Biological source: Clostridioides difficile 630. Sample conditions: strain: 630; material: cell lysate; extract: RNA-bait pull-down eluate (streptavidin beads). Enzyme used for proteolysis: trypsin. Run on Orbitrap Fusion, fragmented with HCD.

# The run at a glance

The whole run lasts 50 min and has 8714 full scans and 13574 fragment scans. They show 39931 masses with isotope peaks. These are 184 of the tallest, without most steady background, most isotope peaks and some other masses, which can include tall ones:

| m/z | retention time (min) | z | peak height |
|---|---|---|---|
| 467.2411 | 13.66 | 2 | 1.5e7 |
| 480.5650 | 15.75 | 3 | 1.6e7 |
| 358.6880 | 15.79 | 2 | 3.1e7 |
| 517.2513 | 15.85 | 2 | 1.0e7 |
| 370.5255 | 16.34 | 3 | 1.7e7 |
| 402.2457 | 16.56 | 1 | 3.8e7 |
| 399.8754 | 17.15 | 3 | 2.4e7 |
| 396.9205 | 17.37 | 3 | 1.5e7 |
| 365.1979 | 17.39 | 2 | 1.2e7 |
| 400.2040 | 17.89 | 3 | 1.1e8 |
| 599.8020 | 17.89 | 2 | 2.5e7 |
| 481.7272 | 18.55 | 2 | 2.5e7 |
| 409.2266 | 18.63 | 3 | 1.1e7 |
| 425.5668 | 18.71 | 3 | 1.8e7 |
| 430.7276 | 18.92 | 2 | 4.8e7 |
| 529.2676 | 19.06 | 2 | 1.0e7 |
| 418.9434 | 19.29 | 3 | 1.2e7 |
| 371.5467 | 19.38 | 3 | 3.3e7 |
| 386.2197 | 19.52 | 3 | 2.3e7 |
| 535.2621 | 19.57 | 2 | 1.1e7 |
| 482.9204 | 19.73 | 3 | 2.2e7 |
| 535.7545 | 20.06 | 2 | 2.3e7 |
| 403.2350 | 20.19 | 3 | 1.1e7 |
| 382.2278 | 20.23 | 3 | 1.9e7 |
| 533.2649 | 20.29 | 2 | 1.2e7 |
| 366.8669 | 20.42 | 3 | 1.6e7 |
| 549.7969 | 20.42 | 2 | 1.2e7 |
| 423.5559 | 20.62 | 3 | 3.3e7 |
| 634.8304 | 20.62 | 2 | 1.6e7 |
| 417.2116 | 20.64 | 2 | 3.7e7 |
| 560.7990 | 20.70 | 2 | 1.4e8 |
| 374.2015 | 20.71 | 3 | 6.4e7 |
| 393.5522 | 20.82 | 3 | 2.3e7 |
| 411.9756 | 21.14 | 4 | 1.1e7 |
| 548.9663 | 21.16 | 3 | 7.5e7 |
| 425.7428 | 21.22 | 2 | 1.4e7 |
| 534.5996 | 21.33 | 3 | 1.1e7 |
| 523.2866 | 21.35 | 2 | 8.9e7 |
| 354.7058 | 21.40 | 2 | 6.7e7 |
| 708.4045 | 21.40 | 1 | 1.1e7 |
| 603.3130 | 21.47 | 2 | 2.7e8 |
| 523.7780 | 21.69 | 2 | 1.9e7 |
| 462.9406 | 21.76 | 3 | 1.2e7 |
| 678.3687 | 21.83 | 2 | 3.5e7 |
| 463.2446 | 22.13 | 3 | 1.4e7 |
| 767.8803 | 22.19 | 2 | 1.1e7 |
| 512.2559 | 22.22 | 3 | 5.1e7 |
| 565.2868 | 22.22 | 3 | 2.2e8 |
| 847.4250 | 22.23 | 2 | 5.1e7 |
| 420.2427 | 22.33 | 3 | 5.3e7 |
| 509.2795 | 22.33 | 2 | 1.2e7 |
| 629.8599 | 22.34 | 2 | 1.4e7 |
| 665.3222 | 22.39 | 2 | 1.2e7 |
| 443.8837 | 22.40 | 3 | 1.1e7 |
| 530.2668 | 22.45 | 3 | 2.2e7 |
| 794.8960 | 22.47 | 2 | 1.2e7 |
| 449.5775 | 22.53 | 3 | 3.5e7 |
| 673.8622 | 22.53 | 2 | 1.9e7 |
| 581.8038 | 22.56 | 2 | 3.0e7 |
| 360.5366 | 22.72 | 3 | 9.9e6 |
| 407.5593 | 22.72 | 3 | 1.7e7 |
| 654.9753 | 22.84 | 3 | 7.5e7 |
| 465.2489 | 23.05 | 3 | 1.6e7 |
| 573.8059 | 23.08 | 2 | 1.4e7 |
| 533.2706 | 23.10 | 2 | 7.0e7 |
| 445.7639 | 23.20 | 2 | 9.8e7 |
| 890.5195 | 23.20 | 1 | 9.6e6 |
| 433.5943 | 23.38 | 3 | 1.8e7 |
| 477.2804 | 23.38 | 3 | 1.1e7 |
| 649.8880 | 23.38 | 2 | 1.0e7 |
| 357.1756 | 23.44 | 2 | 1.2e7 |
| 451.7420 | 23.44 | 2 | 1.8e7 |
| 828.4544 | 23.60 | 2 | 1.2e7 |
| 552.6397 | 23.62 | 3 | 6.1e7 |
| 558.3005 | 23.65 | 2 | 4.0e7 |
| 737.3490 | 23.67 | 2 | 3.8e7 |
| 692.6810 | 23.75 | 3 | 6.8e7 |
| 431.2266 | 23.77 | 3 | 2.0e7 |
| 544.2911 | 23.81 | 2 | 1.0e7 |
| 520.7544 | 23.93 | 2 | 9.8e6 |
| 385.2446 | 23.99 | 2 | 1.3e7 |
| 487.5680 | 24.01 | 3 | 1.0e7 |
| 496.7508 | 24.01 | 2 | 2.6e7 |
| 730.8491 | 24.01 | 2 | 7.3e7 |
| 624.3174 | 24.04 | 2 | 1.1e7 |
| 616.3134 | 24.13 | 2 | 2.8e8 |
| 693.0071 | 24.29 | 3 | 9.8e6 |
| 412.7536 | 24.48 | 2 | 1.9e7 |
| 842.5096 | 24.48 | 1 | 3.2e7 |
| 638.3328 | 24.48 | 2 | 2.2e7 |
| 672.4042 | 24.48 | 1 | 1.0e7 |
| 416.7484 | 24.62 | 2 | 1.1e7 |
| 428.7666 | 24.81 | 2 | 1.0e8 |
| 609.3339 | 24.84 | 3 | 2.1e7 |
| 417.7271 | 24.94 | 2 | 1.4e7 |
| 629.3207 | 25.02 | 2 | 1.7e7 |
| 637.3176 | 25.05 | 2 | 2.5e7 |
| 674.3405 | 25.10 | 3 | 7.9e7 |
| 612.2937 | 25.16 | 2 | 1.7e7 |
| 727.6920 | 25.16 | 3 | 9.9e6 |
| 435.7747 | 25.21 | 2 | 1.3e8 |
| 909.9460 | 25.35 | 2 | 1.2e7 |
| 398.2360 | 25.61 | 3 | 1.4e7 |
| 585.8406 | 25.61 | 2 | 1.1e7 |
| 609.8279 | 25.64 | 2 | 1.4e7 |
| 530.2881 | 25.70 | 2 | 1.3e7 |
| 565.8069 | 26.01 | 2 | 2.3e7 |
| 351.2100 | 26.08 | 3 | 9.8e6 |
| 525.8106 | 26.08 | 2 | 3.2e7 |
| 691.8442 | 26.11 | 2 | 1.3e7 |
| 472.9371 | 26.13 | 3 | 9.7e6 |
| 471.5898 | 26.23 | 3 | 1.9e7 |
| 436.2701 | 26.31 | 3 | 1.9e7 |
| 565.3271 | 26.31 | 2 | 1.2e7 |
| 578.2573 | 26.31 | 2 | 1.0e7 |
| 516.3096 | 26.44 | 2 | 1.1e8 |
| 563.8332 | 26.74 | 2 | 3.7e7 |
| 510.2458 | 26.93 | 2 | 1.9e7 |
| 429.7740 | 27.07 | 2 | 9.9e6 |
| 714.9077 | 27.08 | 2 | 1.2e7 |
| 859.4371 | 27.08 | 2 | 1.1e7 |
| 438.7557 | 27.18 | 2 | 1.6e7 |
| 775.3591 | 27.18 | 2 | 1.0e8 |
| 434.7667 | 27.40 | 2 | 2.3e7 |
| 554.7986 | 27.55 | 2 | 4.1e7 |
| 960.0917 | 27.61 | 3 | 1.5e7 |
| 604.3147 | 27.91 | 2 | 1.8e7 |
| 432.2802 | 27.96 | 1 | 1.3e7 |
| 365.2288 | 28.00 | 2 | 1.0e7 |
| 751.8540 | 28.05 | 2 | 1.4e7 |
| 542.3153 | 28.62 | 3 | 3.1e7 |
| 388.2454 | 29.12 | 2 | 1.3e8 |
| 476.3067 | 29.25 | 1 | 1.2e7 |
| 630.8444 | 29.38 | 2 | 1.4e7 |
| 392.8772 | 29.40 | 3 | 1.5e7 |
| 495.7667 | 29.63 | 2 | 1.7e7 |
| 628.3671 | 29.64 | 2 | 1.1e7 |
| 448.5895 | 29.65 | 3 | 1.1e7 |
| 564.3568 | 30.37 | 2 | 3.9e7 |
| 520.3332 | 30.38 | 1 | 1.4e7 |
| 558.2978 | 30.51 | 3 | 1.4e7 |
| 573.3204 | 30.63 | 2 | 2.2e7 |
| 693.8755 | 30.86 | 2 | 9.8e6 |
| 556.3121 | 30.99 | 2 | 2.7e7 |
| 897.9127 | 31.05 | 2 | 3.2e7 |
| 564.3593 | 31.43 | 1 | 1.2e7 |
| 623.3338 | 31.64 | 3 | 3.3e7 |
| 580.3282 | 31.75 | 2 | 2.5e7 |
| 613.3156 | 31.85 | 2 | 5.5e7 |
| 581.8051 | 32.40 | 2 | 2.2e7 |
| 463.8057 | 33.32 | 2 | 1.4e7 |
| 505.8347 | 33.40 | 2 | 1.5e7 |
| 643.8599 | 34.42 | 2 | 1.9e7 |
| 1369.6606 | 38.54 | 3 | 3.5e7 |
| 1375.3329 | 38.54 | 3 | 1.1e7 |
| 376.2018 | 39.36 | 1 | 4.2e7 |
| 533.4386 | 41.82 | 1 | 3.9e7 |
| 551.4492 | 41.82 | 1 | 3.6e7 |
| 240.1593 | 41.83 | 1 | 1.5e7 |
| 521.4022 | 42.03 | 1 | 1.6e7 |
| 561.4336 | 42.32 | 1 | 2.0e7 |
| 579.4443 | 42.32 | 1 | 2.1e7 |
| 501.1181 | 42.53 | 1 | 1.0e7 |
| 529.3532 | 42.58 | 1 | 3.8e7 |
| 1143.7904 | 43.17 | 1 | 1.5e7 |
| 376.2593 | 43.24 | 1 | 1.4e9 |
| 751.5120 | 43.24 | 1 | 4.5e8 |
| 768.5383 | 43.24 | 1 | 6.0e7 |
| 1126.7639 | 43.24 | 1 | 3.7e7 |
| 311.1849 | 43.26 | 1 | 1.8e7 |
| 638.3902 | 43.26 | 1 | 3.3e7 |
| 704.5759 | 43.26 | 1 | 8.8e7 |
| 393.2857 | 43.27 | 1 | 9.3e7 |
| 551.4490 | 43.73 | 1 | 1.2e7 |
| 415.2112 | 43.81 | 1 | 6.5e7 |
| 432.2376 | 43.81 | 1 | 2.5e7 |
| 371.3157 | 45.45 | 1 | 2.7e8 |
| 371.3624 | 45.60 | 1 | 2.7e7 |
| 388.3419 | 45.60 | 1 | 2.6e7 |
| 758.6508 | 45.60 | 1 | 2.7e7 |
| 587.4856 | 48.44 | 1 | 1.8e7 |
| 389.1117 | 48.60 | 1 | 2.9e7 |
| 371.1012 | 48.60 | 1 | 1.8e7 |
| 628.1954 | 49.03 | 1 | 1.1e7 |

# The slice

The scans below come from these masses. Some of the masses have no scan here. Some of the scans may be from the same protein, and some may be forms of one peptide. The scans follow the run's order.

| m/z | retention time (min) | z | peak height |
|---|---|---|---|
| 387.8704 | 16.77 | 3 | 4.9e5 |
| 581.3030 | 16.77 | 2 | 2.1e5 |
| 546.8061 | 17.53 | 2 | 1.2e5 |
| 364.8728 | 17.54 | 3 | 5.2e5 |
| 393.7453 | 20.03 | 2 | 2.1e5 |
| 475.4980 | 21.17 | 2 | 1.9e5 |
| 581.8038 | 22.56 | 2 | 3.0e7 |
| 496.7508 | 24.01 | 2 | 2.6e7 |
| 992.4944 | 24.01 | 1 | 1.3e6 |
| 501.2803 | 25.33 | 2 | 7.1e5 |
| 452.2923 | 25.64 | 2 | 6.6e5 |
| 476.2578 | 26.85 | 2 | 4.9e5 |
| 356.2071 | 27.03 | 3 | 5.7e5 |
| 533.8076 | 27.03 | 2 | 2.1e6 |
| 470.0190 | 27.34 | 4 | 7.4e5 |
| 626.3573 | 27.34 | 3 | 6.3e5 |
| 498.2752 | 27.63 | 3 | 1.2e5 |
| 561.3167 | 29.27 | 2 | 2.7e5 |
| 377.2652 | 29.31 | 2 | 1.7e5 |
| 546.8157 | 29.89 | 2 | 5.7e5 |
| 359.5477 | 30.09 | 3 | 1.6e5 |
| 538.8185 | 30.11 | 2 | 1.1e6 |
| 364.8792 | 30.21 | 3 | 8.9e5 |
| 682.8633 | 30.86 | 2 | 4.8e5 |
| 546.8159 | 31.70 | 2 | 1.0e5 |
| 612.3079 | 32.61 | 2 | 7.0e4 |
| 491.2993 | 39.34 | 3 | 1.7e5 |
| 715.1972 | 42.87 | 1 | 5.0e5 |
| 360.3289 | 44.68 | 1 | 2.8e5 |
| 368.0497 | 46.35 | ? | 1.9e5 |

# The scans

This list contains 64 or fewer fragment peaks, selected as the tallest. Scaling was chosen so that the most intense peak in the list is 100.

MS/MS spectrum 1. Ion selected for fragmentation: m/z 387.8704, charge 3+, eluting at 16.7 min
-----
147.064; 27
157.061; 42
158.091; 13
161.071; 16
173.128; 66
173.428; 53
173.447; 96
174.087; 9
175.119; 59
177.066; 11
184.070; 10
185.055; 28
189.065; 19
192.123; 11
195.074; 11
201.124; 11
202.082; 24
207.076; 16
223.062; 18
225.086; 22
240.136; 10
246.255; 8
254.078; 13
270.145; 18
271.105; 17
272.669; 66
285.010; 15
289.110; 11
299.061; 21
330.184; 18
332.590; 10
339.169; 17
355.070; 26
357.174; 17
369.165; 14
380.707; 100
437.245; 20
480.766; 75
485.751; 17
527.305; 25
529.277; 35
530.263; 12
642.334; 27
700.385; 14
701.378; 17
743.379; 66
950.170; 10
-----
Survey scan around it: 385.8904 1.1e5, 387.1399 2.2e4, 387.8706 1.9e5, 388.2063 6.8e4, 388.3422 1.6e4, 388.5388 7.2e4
Peak labels: 175.119 is y1+, 272.669 is y4++, 330.184 is y5++, 380.707 is y6++, 437.245 is y7++, 480.766 is y8++, 202.082 is b2+, 289.110 is b3+, 158.091 is y1-NH3+, 527.305 is y4-NH3+, 642.334 is y5-NH3+, 743.379 is y6-NH3+, 529.277 is y9-NH3++, 184.070 is b2-H2O+, 185.055 is b2-NH3+, 271.105 is b3-H2O+, 174.087 is a2+, 173.128 is SI-CO internal, 201.124 is SI internal
ID: SNSITDRNVR
Assignment confidence: 0.99

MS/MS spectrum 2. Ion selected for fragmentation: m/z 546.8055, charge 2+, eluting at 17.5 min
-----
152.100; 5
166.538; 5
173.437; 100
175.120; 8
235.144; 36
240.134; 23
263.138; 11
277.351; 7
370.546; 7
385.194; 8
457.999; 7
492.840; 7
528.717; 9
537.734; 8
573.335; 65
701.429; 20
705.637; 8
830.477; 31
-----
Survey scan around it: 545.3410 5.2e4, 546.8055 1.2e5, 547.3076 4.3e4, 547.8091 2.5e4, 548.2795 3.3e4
Peak labels: 175.120 is y1+, 573.335 is y5+, 701.429 is y6+, 830.477 is y7+, 263.138 is b2+, 235.144 is a2+
ID: YVEKPTVTR
Assignment confidence: 0.99

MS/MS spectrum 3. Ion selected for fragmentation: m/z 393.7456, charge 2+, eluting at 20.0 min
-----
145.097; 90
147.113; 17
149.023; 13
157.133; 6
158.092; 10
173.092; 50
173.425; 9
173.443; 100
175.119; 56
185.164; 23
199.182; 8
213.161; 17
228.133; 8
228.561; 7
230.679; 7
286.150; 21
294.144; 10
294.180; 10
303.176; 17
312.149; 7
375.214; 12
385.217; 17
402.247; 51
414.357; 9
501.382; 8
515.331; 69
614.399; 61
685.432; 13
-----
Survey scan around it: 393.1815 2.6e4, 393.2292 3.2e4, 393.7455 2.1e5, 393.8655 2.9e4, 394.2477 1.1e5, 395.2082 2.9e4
Peak labels: 175.119 is y1+, 303.176 is y2+, 402.247 is y3+, 515.331 is y4+, 614.399 is y5+, 685.432 is y6+, 173.092 is b2+, 158.092 is y1-NH3+, 286.150 is y2-NH3+, 385.217 is y3-NH3+, 145.097 is a2+, 185.164 is VI-CO internal, 213.161 is VI internal, 228.133 is VQ internal
ID: TAVIVQR
Assignment confidence: 0.99

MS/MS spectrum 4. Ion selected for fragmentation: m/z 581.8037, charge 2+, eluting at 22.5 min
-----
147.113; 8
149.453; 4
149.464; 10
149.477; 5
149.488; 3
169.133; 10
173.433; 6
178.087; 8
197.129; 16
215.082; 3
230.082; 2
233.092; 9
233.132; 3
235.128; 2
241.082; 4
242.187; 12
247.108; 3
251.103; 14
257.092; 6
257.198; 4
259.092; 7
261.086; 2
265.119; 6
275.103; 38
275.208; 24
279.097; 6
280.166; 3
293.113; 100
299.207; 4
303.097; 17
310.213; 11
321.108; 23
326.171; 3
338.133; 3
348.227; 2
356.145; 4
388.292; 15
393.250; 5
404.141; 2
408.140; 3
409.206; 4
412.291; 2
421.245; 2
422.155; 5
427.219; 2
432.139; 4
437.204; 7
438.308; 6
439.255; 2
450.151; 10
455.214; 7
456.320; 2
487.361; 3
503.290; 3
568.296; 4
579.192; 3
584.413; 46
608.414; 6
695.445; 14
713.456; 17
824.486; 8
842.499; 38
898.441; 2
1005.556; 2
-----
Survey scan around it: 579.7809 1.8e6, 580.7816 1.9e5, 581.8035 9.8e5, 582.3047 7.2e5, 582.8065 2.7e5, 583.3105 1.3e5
Peak labels: 147.113 is y1+, 275.208 is y2+, 388.292 is y3+, 487.361 is y4+, 584.413 is y5+, 713.456 is y6+, 842.499 is y7+, 1005.556 is y8+, 503.290 is y8++, 321.108 is b2+, 450.151 is b3+, 579.192 is b4+, 257.198 is y2-H2O+, 695.445 is y6-H2O+, 348.227 is y6-H2O++, 824.486 is y7-H2O+, 303.097 is b2-H2O+, 432.139 is b3-H2O+, 293.113 is a2+, 422.155 is a3+, 169.133 is PV-CO internal, 197.129 is PV internal, 241.082 is EE-H2O internal, 242.187 is IK internal, 259.092 is EE internal, 310.213 is PVI internal, 326.171 is EPV internal, 338.133 is EEP-H2O internal, 356.145 is EEP internal, 438.308 is PVIK internal, 439.255 is EPVI internal, 455.214 is EEPV internal
ID: (ac)-DYEEPVIKK
Assignment confidence: 0.75

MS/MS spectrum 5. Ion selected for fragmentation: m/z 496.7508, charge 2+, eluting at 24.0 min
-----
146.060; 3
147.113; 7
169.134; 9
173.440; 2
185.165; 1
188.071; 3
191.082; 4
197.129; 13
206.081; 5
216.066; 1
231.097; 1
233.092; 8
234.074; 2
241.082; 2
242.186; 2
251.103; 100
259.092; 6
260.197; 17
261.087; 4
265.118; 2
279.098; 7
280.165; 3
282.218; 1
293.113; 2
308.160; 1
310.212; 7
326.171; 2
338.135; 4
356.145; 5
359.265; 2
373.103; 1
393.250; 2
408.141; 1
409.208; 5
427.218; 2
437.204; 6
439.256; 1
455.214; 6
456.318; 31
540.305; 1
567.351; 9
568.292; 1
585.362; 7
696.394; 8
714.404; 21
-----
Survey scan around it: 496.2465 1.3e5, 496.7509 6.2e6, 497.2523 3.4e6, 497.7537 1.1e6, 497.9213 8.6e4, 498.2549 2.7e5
Peak labels: 147.113 is y1+, 260.197 is y2+, 359.265 is y3+, 456.318 is y4+, 585.362 is y5+, 714.404 is y6+, 279.098 is b2+, 408.141 is b3+, 242.186 is y2-H2O+, 567.351 is y5-H2O+, 696.394 is y6-H2O+, 261.087 is b2-H2O+, 251.103 is a2+, 169.134 is PV-CO internal, 197.129 is PV internal, 231.097 is EE-CO internal, 241.082 is EE-H2O internal, 259.092 is EE internal, 265.118 is YE-CO internal, 293.113 is YE internal, 308.160 is EPV-H2O internal, 310.212 is PVI internal, 326.171 is EPV internal, 338.135 is EEP-H2O internal, 356.145 is EEP internal, 439.256 is EPVI internal, 455.214 is EEPV internal
ID: DYEEPVIK
Assignment confidence: 0.99

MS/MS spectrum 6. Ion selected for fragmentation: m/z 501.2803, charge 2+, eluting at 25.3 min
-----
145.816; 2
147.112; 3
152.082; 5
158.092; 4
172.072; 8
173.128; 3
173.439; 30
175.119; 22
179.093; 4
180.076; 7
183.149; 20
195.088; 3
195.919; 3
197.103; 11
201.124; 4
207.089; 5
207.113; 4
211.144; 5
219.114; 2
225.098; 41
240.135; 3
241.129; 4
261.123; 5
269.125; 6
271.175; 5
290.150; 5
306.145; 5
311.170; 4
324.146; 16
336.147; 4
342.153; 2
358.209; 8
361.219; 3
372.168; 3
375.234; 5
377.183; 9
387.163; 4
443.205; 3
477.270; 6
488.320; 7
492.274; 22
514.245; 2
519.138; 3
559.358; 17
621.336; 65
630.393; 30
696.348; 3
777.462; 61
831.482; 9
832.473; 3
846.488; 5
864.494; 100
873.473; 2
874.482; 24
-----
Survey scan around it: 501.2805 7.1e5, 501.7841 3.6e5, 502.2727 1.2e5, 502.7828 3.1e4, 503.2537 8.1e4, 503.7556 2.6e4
Peak labels: 175.119 is y1+, 375.234 is y3+, 488.320 is y4+, 559.358 is y5+, 630.393 is y6+, 777.462 is y7+, 864.494 is y8+, 225.098 is b2+, 372.168 is b3+, 443.205 is b4+, 514.245 is b5+, 158.092 is y1-NH3+, 271.175 is y2-NH3+, 358.209 is y3-NH3+, 846.488 is y8-H2O+, 207.089 is b2-H2O+, 696.348 is b7-H2O+, 197.103 is a2+, 492.274 is p-H2O++, 173.128 is IS-CO internal, 201.124 is IS internal, 219.114 is FA internal, 290.150 is FAA internal, 306.145 is SFA internal, 377.183 is SFAA internal
ID: HSFAAISLR
Assignment confidence: 0.99

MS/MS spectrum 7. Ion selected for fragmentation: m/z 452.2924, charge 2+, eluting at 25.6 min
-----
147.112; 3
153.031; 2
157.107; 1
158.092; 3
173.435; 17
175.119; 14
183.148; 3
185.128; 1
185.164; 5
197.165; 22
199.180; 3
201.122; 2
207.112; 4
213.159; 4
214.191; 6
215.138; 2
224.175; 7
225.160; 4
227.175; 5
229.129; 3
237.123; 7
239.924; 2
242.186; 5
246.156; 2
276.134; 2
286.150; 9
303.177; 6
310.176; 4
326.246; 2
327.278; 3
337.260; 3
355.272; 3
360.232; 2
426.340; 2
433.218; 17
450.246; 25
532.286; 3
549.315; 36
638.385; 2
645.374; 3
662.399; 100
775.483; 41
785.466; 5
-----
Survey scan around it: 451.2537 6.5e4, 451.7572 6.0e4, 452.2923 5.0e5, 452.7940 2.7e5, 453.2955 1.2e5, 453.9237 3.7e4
Peak labels: 175.119 is y1+, 246.156 is y2+, 303.177 is y3+, 450.246 is y4+, 549.315 is y5+, 662.399 is y6+, 775.483 is y7+, 242.186 is b2+, 355.272 is b3+, 157.107 is y1-H2O+, 158.092 is y1-NH3+, 229.129 is y2-NH3+, 286.150 is y3-NH3+, 433.218 is y4-NH3+, 532.286 is y5-NH3+, 645.374 is y6-NH3+, 224.175 is b2-H2O+, 225.160 is b2-NH3+, 337.260 is b3-H2O+, 214.191 is a2+, 327.278 is a3+, 185.164 is LV-CO internal, 199.180 is IL-CO internal, 213.159 is LV internal, 227.175 is IL internal, 276.134 is FGA internal, 326.246 is ILV internal
ID: KILVFGAR
Assignment confidence: 0.99

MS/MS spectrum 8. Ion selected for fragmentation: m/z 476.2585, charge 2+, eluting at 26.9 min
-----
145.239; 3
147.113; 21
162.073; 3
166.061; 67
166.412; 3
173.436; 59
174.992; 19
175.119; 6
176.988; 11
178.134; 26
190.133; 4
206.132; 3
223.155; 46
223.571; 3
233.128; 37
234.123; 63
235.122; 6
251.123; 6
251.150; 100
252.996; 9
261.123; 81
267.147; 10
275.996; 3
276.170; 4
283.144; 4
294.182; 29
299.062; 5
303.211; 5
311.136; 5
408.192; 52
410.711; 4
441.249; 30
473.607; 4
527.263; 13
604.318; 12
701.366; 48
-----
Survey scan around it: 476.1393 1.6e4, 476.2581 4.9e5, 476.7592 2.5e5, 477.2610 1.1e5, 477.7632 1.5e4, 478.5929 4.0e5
Peak labels: 147.113 is y1+, 294.182 is y2+, 441.249 is y3+, 604.318 is y4+, 701.366 is y5+, 251.150 is b2+, 276.170 is y2-H2O+, 223.155 is a2+, 408.192 is PYF internal
ID: LHPYFFK
Assignment confidence: 0.99

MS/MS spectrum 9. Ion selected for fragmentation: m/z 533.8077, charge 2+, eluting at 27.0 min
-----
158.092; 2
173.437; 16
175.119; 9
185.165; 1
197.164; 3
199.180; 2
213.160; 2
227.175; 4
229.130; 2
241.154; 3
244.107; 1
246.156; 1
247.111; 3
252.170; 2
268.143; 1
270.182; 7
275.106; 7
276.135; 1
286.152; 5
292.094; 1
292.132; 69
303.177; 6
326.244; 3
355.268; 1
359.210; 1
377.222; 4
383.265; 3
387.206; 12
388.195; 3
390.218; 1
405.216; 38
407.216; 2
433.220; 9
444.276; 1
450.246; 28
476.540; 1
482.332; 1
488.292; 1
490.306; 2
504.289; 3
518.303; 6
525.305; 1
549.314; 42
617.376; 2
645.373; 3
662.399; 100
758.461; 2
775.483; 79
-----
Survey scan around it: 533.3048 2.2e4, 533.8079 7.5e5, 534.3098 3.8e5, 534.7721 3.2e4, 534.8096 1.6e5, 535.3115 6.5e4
Relative to scan 7, this peptide measures about 163.03 Da heavier. Recurring here: that scan's y1+, y2+, y3+, y4+, y5+, y6+ and y7+. Shifted by that mass: scan 7's b2+ to 405.216 (b3+ here), b3+ to 518.303 (b4+ here).
Peak labels: 175.119 is y1+, 246.156 is y2+, 303.177 is y3+, 450.246 is y4+, 549.314 is y5+, 662.399 is y6+, 775.483 is y7+, 292.132 is b2+, 405.216 is b3+, 518.303 is b4+, 158.092 is y1-NH3+, 229.130 is y2-NH3+, 286.152 is y3-NH3+, 433.220 is y4-NH3+, 645.373 is y6-NH3+, 758.461 is y7-NH3+, 275.106 is b2-NH3+, 387.206 is b3-H2O+, 377.222 is a3+, 490.306 is a4+, 185.165 is LV-CO internal, 199.180 is IL-CO internal, 213.160 is LV internal, 227.175 is IL internal, 276.135 is FGA internal, 326.244 is ILV internal, 355.268 is KIL internal
ID: M(diox)KILVFGAR
Assignment confidence: 0.80

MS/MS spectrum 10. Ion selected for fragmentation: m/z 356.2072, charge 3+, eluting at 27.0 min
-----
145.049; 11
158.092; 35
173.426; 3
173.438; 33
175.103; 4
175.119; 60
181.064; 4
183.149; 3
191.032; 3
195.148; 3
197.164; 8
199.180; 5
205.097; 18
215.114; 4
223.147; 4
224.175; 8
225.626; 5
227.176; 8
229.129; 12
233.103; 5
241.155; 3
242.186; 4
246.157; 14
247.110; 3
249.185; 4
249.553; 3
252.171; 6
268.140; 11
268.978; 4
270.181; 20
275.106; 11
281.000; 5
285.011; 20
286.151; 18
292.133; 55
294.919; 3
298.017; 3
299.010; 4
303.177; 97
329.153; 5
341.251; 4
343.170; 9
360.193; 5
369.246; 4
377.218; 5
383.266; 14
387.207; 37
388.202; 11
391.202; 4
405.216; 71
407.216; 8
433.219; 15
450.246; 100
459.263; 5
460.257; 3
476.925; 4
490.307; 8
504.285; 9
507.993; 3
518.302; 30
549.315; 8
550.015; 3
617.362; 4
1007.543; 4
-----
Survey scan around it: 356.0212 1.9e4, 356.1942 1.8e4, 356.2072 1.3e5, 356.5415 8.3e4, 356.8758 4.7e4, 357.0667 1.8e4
Compared with scan 7, this peptide measures about 163.03 Da heavier. Recurring here: scan 7's y1+, y2+, y3+, y4+ and y5+. Moved by the same mass: scan 7's b2+ to 405.216 (b3+ here), b3+ to 518.302 (b4+ here).
Peak labels: 175.119 is y1+, 246.157 is y2+, 303.177 is y3+, 450.246 is y4+, 225.626 is y4++, 549.315 is y5+, 292.133 is b2+, 405.216 is b3+, 518.302 is b4+, 158.092 is y1-NH3+, 229.129 is y2-NH3+, 286.151 is y3-NH3+, 433.219 is y4-NH3+, 275.106 is b2-NH3+, 387.207 is b3-H2O+, 377.218 is a3+, 490.307 is a4+, 199.180 is IL-CO internal, 205.097 is FG internal, 227.176 is IL internal, 242.186 is KI internal
ID: M(diox)KILVFGAR
Assignment confidence: 0.90

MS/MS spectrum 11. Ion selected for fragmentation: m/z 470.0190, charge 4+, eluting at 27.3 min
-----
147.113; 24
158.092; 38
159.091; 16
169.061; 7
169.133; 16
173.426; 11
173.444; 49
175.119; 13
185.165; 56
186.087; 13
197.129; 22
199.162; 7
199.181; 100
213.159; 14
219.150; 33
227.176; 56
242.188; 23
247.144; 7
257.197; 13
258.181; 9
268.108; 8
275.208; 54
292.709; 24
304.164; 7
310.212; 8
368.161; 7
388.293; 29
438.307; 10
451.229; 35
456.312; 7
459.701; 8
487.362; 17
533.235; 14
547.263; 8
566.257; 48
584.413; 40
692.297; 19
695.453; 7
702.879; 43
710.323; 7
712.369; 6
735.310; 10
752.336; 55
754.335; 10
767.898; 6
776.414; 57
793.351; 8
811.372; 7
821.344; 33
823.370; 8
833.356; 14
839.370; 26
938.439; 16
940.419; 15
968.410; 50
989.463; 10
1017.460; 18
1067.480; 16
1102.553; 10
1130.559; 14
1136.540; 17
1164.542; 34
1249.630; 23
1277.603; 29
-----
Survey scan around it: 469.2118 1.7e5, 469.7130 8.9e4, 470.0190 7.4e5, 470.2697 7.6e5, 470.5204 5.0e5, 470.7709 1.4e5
Peak labels: 147.113 is y1+, 275.208 is y2+, 388.293 is y3+, 487.362 is y4+, 584.413 is y5+, 292.709 is y5++, 702.879 is y12++, 776.414 is y13++, 227.176 is b2+, 257.197 is y2-H2O+, 258.181 is y2-NH3+, 695.453 is y6-H2O+, 767.898 is y13-NH3++, 199.181 is a2+, 304.164 is VFG internal, 310.212 is PVI internal, 438.307 is PVIK internal
ID: ILVFGARDYEEPVIKK
Assignment confidence: 0.99

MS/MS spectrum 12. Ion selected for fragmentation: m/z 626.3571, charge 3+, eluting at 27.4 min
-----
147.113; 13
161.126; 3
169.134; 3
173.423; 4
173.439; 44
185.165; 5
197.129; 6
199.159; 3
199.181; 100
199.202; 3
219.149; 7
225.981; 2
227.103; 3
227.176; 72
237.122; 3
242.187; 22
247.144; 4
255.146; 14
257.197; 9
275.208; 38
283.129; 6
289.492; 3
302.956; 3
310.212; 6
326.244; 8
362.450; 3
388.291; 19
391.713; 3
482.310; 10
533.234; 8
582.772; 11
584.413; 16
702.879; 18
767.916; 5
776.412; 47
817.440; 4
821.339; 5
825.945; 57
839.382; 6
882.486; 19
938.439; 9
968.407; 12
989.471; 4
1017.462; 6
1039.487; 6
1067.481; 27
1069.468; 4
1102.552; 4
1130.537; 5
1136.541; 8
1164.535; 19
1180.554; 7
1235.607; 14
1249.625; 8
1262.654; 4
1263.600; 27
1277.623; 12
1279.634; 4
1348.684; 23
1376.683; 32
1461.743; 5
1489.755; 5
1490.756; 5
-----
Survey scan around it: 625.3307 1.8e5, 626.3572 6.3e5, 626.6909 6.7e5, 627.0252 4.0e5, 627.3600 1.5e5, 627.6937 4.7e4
Same neutral mass as scan 11, in a different charge state and at about the same time. Recurring here: scan 11's b2+, y1+, y2+, y3+, y5+, y12++ and y13++.
Peak labels: 147.113 is y1+, 275.208 is y2+, 388.291 is y3+, 584.413 is y5+, 702.879 is y12++, 776.412 is y13++, 825.945 is y14++, 882.486 is y15++, 227.176 is b2+, 326.244 is b3+, 1489.755 is b13+, 257.197 is y2-H2O+, 817.440 is y14-NH3++, 199.181 is a2+, 169.134 is PV-CO internal, 197.129 is PV internal, 219.149 is VF-CO internal, 227.103 is EP internal, 242.187 is IK internal, 247.144 is VF internal, 310.212 is PVI internal, 1490.756 is b13+ isotope
ID: ILVFGARDYEEPVIKK
Assignment confidence: 0.99

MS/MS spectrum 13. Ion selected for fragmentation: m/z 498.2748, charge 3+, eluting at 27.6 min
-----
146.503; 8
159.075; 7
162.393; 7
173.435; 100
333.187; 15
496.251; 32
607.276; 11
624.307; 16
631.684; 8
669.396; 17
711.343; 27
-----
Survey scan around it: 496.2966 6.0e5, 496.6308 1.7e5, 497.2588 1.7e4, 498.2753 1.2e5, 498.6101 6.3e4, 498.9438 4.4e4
Peak labels: 333.187 is y3+, 496.251 is y4+, 624.307 is y5+, 711.343 is y6+, 669.396 is b7+, 607.276 is y5-NH3+, 159.075 is SA internal
ID: KALDLAGLSQYSAR
Assignment confidence: 0.90

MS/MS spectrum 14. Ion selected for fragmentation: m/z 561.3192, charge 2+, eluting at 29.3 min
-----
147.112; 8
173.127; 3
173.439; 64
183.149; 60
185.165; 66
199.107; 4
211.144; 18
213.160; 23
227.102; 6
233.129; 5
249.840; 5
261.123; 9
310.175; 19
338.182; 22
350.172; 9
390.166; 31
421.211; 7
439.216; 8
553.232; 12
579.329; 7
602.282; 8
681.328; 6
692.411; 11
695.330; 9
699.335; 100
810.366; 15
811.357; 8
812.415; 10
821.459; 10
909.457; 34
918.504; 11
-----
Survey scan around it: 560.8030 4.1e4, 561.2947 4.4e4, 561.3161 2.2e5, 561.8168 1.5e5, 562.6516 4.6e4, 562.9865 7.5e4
Peak labels: 147.112 is y1+, 310.175 is y2+, 439.216 is y3+, 602.282 is y4+, 699.335 is y5+, 350.172 is y5++, 812.415 is y6+, 909.457 is y7+, 213.160 is b2+, 421.211 is y3-H2O+, 681.328 is y5-H2O+, 185.165 is a2+, 183.149 is PL-CO internal, 211.144 is PL internal, 233.129 is PY-CO internal, 261.123 is PY internal, 390.166 is PYE internal
ID: IVPLPYEYK
Assignment confidence: 0.90

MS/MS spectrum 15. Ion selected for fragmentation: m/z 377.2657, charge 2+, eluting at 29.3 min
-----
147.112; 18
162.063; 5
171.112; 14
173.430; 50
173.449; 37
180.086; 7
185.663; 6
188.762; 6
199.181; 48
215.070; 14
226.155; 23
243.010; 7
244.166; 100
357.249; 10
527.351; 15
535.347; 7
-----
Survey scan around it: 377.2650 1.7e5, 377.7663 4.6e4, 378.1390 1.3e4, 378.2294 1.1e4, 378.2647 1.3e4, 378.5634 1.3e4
Peak labels: 147.112 is y1+, 244.166 is y2+, 357.249 is y3+, 527.351 is y5+, 226.155 is y2-H2O+, 199.181 is a2+, 171.112 is IG internal
ID: LIGILPK
Assignment confidence: 0.95

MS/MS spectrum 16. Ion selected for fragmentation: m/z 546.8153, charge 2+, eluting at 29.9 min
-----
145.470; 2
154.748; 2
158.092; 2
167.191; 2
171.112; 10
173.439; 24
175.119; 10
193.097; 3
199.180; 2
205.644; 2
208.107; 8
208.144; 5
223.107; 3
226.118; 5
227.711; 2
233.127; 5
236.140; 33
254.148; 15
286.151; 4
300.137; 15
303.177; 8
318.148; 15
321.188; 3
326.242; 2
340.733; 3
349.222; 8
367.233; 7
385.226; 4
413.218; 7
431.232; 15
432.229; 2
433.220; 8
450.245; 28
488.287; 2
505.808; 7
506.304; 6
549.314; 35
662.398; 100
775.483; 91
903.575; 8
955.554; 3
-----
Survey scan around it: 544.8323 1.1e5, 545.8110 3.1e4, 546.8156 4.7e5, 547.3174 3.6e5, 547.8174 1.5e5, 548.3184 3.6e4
Against scan 10, the neutral mass is about 26.02 Da heavier. The peaks in common include that scan's y1+, y3+, y4+ and y5+. Moved by the same mass: scan 10's b2+ to 318.148, b3+ to 431.232.
Peak labels: 175.119 is y1+, 303.177 is y3+, 450.245 is y4+, 549.314 is y5+, 662.398 is y6+, 775.483 is y7+, 903.575 is y8+, 318.148 is b2+, 431.232 is b3+, 158.092 is y1-NH3+, 286.151 is y3-NH3+, 433.220 is y4-NH3+, 254.148 is b2-CH4SO+, 300.137 is b2-H2O+, 367.233 is b3-CH4SO+, 413.218 is b3-H2O+, 326.242 is ILV internal
ID: (ac)-M(ox)KILVFGAR
Assignment confidence: 0.99

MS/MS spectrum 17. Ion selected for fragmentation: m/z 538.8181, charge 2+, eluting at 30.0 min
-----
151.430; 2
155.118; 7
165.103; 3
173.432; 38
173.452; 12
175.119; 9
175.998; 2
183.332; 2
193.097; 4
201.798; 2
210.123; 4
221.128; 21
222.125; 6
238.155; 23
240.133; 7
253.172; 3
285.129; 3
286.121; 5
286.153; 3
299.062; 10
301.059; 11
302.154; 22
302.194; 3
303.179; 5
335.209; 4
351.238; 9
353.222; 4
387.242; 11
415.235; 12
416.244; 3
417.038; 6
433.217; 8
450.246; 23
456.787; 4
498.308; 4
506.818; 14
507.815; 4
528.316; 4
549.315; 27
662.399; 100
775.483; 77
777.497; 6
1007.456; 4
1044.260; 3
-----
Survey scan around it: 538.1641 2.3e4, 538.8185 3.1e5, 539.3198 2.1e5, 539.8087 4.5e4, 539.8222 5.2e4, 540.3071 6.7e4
Relative to scan 16, this peptide measures about 15.99 Da lighter. Recurring here: scan 16's y1+, y3+, y4+, y5+, y6+ and y7+. Moved by the same mass: scan 16's b2+ to 302.154, b3+ to 415.235.
Peak labels: 175.119 is y1+, 303.179 is y3+, 450.246 is y4+, 549.315 is y5+, 662.399 is y6+, 775.483 is y7+, 302.154 is b2+, 415.235 is b3+, 528.316 is b4+, 416.244 is b7++, 286.153 is y3-NH3+, 433.217 is y4-NH3+, 285.129 is b2-NH3+, 387.242 is a3+
ID: (ac)-MKILVFGAR
Assignment confidence: 0.95

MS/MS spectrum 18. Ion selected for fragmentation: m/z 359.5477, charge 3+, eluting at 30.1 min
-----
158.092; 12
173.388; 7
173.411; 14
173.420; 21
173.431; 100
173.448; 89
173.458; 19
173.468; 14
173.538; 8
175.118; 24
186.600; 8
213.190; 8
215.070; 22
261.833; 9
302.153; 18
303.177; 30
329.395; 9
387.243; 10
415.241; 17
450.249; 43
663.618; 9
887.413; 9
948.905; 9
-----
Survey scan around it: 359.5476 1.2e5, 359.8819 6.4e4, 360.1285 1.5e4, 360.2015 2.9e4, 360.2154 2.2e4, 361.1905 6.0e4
The same neutral mass as scan 17, at another charge and at about the same time. The peaks in common include scan 17's b2+, b3+, y1+, y3+ and y4+.
Peak labels: 175.118 is y1+, 303.177 is y3+, 450.249 is y4+, 302.153 is b2+, 415.241 is b3+, 158.092 is y1-NH3+, 387.243 is a3+
ID: (ac)-MKILVFGAR
Assignment confidence: 0.98

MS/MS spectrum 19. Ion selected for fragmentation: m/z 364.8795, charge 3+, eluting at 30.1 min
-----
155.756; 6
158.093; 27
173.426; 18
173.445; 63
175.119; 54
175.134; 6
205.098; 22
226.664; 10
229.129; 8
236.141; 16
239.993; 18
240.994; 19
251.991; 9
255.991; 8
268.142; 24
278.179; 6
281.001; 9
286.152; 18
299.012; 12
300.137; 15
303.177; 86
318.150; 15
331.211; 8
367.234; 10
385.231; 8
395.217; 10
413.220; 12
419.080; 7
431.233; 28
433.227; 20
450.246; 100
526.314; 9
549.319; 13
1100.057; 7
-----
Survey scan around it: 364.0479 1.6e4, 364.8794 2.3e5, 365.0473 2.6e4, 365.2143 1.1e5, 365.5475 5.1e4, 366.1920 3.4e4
Same neutral mass as scan 16, in a different charge state and at about the same time. The peaks in common include scan 16's b2+, b3+, y1+, y3+, y4+ and y5+.
Peak labels: 175.119 is y1+, 303.177 is y3+, 450.246 is y4+, 549.319 is y5+, 318.150 is b2+, 431.233 is b3+, 158.093 is y1-NH3+, 229.129 is y2-NH3+, 286.152 is y3-NH3+, 433.227 is y4-NH3+, 300.137 is b2-H2O+, 367.234 is b3-CH4SO+, 413.220 is b3-H2O+, 526.314 is b4-H2O+, 205.098 is FG internal
ID: (ac)-M(ox)KILVFGAR
Assignment confidence: 0.98

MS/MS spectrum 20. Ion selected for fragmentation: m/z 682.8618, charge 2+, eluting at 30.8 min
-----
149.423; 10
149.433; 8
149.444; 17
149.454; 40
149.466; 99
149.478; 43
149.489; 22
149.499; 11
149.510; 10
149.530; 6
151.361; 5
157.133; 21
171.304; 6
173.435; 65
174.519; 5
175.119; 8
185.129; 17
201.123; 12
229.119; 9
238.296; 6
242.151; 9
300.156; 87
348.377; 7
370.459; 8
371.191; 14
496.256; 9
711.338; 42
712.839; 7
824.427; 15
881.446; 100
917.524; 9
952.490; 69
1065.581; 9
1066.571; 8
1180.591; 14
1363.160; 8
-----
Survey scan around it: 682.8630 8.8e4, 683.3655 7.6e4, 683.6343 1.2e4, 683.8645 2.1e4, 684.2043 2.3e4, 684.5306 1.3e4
Peak labels: 175.119 is y1+, 496.256 is y4+, 711.338 is y6+, 824.427 is y7+, 881.446 is y8+, 952.490 is y9+, 1065.581 is y10+, 1180.591 is y11+, 185.129 is b2+, 300.156 is b3+, 157.133 is a2+, 201.123 is LS internal, 229.119 is LD internal, 242.151 is LAG internal
ID: ALDLAGLSQYSAR
Assignment confidence: 0.99

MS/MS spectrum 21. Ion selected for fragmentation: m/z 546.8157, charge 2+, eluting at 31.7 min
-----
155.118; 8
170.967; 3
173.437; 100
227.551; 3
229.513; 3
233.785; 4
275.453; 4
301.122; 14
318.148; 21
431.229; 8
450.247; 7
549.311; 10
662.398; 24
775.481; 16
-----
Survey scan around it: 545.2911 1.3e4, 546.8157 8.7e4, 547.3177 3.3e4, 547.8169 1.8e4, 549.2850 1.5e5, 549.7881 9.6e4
Same neutral mass as scan 19, in a different charge state, but 2 min later. Shared peaks include that scan's b2+, b3+, y4+ and y5+.
Peak labels: 450.247 is y4+, 549.311 is y5+, 662.398 is y6+, 775.481 is y7+, 318.148 is b2+, 431.229 is b3+, 301.122 is b2-NH3+
ID: (ac)-M(ox)KILVFGAR
Assignment confidence: 0.95

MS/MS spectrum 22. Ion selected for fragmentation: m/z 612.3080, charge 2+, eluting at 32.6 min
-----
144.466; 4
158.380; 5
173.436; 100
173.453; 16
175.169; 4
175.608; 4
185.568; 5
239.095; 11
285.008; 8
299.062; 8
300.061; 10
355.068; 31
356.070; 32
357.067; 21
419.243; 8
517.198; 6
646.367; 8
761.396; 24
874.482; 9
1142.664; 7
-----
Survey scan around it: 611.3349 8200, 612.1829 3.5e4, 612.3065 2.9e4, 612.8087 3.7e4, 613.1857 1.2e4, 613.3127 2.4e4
Peak labels: 419.243 is y3+, 646.367 is y5+, 761.396 is y6+, 874.482 is y7+
ID: EGYIDINPFR
Assignment confidence: 0.90

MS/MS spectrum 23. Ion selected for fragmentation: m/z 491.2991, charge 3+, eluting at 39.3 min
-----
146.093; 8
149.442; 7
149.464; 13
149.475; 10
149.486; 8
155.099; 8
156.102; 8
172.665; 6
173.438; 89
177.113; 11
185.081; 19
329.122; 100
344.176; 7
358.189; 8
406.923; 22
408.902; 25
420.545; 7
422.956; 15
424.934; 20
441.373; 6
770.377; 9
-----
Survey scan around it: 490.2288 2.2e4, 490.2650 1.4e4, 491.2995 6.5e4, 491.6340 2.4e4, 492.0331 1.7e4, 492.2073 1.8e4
Peak labels: none made
ID: no peptide assigned

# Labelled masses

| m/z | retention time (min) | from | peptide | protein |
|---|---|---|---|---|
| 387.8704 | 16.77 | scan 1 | SNSITDRNVR | Phage tyrosine recombinase (Q18BK0) |
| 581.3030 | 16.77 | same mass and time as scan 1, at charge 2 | SNSITDRNVR | Phage tyrosine recombinase (Q18BK0) |
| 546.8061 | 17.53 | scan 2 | YVEKPTVTR | Phage tyrosine recombinase (Q18BK0) |
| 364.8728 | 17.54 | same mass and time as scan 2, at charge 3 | YVEKPTVTR | Phage tyrosine recombinase (Q18BK0) |
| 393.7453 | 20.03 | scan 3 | TAVIVQR | prdB |
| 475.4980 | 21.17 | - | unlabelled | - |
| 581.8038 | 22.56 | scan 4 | (ac)-DYEEPVIKK (uncertain) | ldhA, if the peptide is right |
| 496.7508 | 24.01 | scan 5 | DYEEPVIK | ldhA |
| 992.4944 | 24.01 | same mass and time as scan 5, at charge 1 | DYEEPVIK | ldhA |
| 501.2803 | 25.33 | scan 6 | HSFAAISLR | Phage tyrosine recombinase (Q18BK0) |
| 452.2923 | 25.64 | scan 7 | KILVFGAR | ldhA |
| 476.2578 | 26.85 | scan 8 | LHPYFFK | Phage tyrosine recombinase (Q18BK0) |
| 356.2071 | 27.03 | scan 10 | M(diox)KILVFGAR | ldhA |
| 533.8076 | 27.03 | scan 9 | M(diox)KILVFGAR (uncertain) | ldhA, if the peptide is right |
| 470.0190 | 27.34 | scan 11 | ILVFGARDYEEPVIKK | ldhA |
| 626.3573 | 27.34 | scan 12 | ILVFGARDYEEPVIKK | ldhA |
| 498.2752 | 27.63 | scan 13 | KALDLAGLSQYSAR | Phage tyrosine recombinase (Q18BK0) |
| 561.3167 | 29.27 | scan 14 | IVPLPYEYK | prdB |
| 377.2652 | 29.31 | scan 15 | LIGILPK | Phage tyrosine recombinase (Q18BK0) |
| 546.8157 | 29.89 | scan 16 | (ac)-M(ox)KILVFGAR | ldhA |
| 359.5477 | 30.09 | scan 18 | (ac)-MKILVFGAR | ldhA |
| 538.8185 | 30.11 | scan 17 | (ac)-MKILVFGAR | ldhA |
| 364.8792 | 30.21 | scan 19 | (ac)-M(ox)KILVFGAR | ldhA |
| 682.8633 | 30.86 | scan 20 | ALDLAGLSQYSAR | Phage tyrosine recombinase (Q18BK0) |
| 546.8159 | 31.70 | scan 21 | (ac)-M(ox)KILVFGAR | ldhA |
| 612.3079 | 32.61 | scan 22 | EGYIDINPFR | Phage tyrosine recombinase (Q18BK0) |
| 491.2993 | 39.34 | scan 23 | unlabelled | - |
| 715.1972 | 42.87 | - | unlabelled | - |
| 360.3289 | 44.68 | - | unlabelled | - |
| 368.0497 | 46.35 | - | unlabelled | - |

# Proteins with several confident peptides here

- Scans 1, 2, 6, 8, 13, 15, 20 and 22: 8 peptides of Phage tyrosine recombinase (CD630_13330, Q18BK0). These scans cover residues 87-105, 121-127, 180-186, 214-223, 228-241 and 245-253 of its 302 residues.
- Scans 3 and 14: 2 peptides of Proline reductase (Selenocysteine) (prdB, Q17ZY6). These scans cover residues 157-163 and 230-238 of its 241 residues.
- Scans 5, 7, 10, 11, 12, 16, 17, 18, 19 and 21: 4 peptides of D-2-hydroxyacid dehydrogenase (NAD(+)) (ldhA, Q5U922). These scans cover residues 1-18 of its 332 residues. Scans 4 and 9 may belong here too.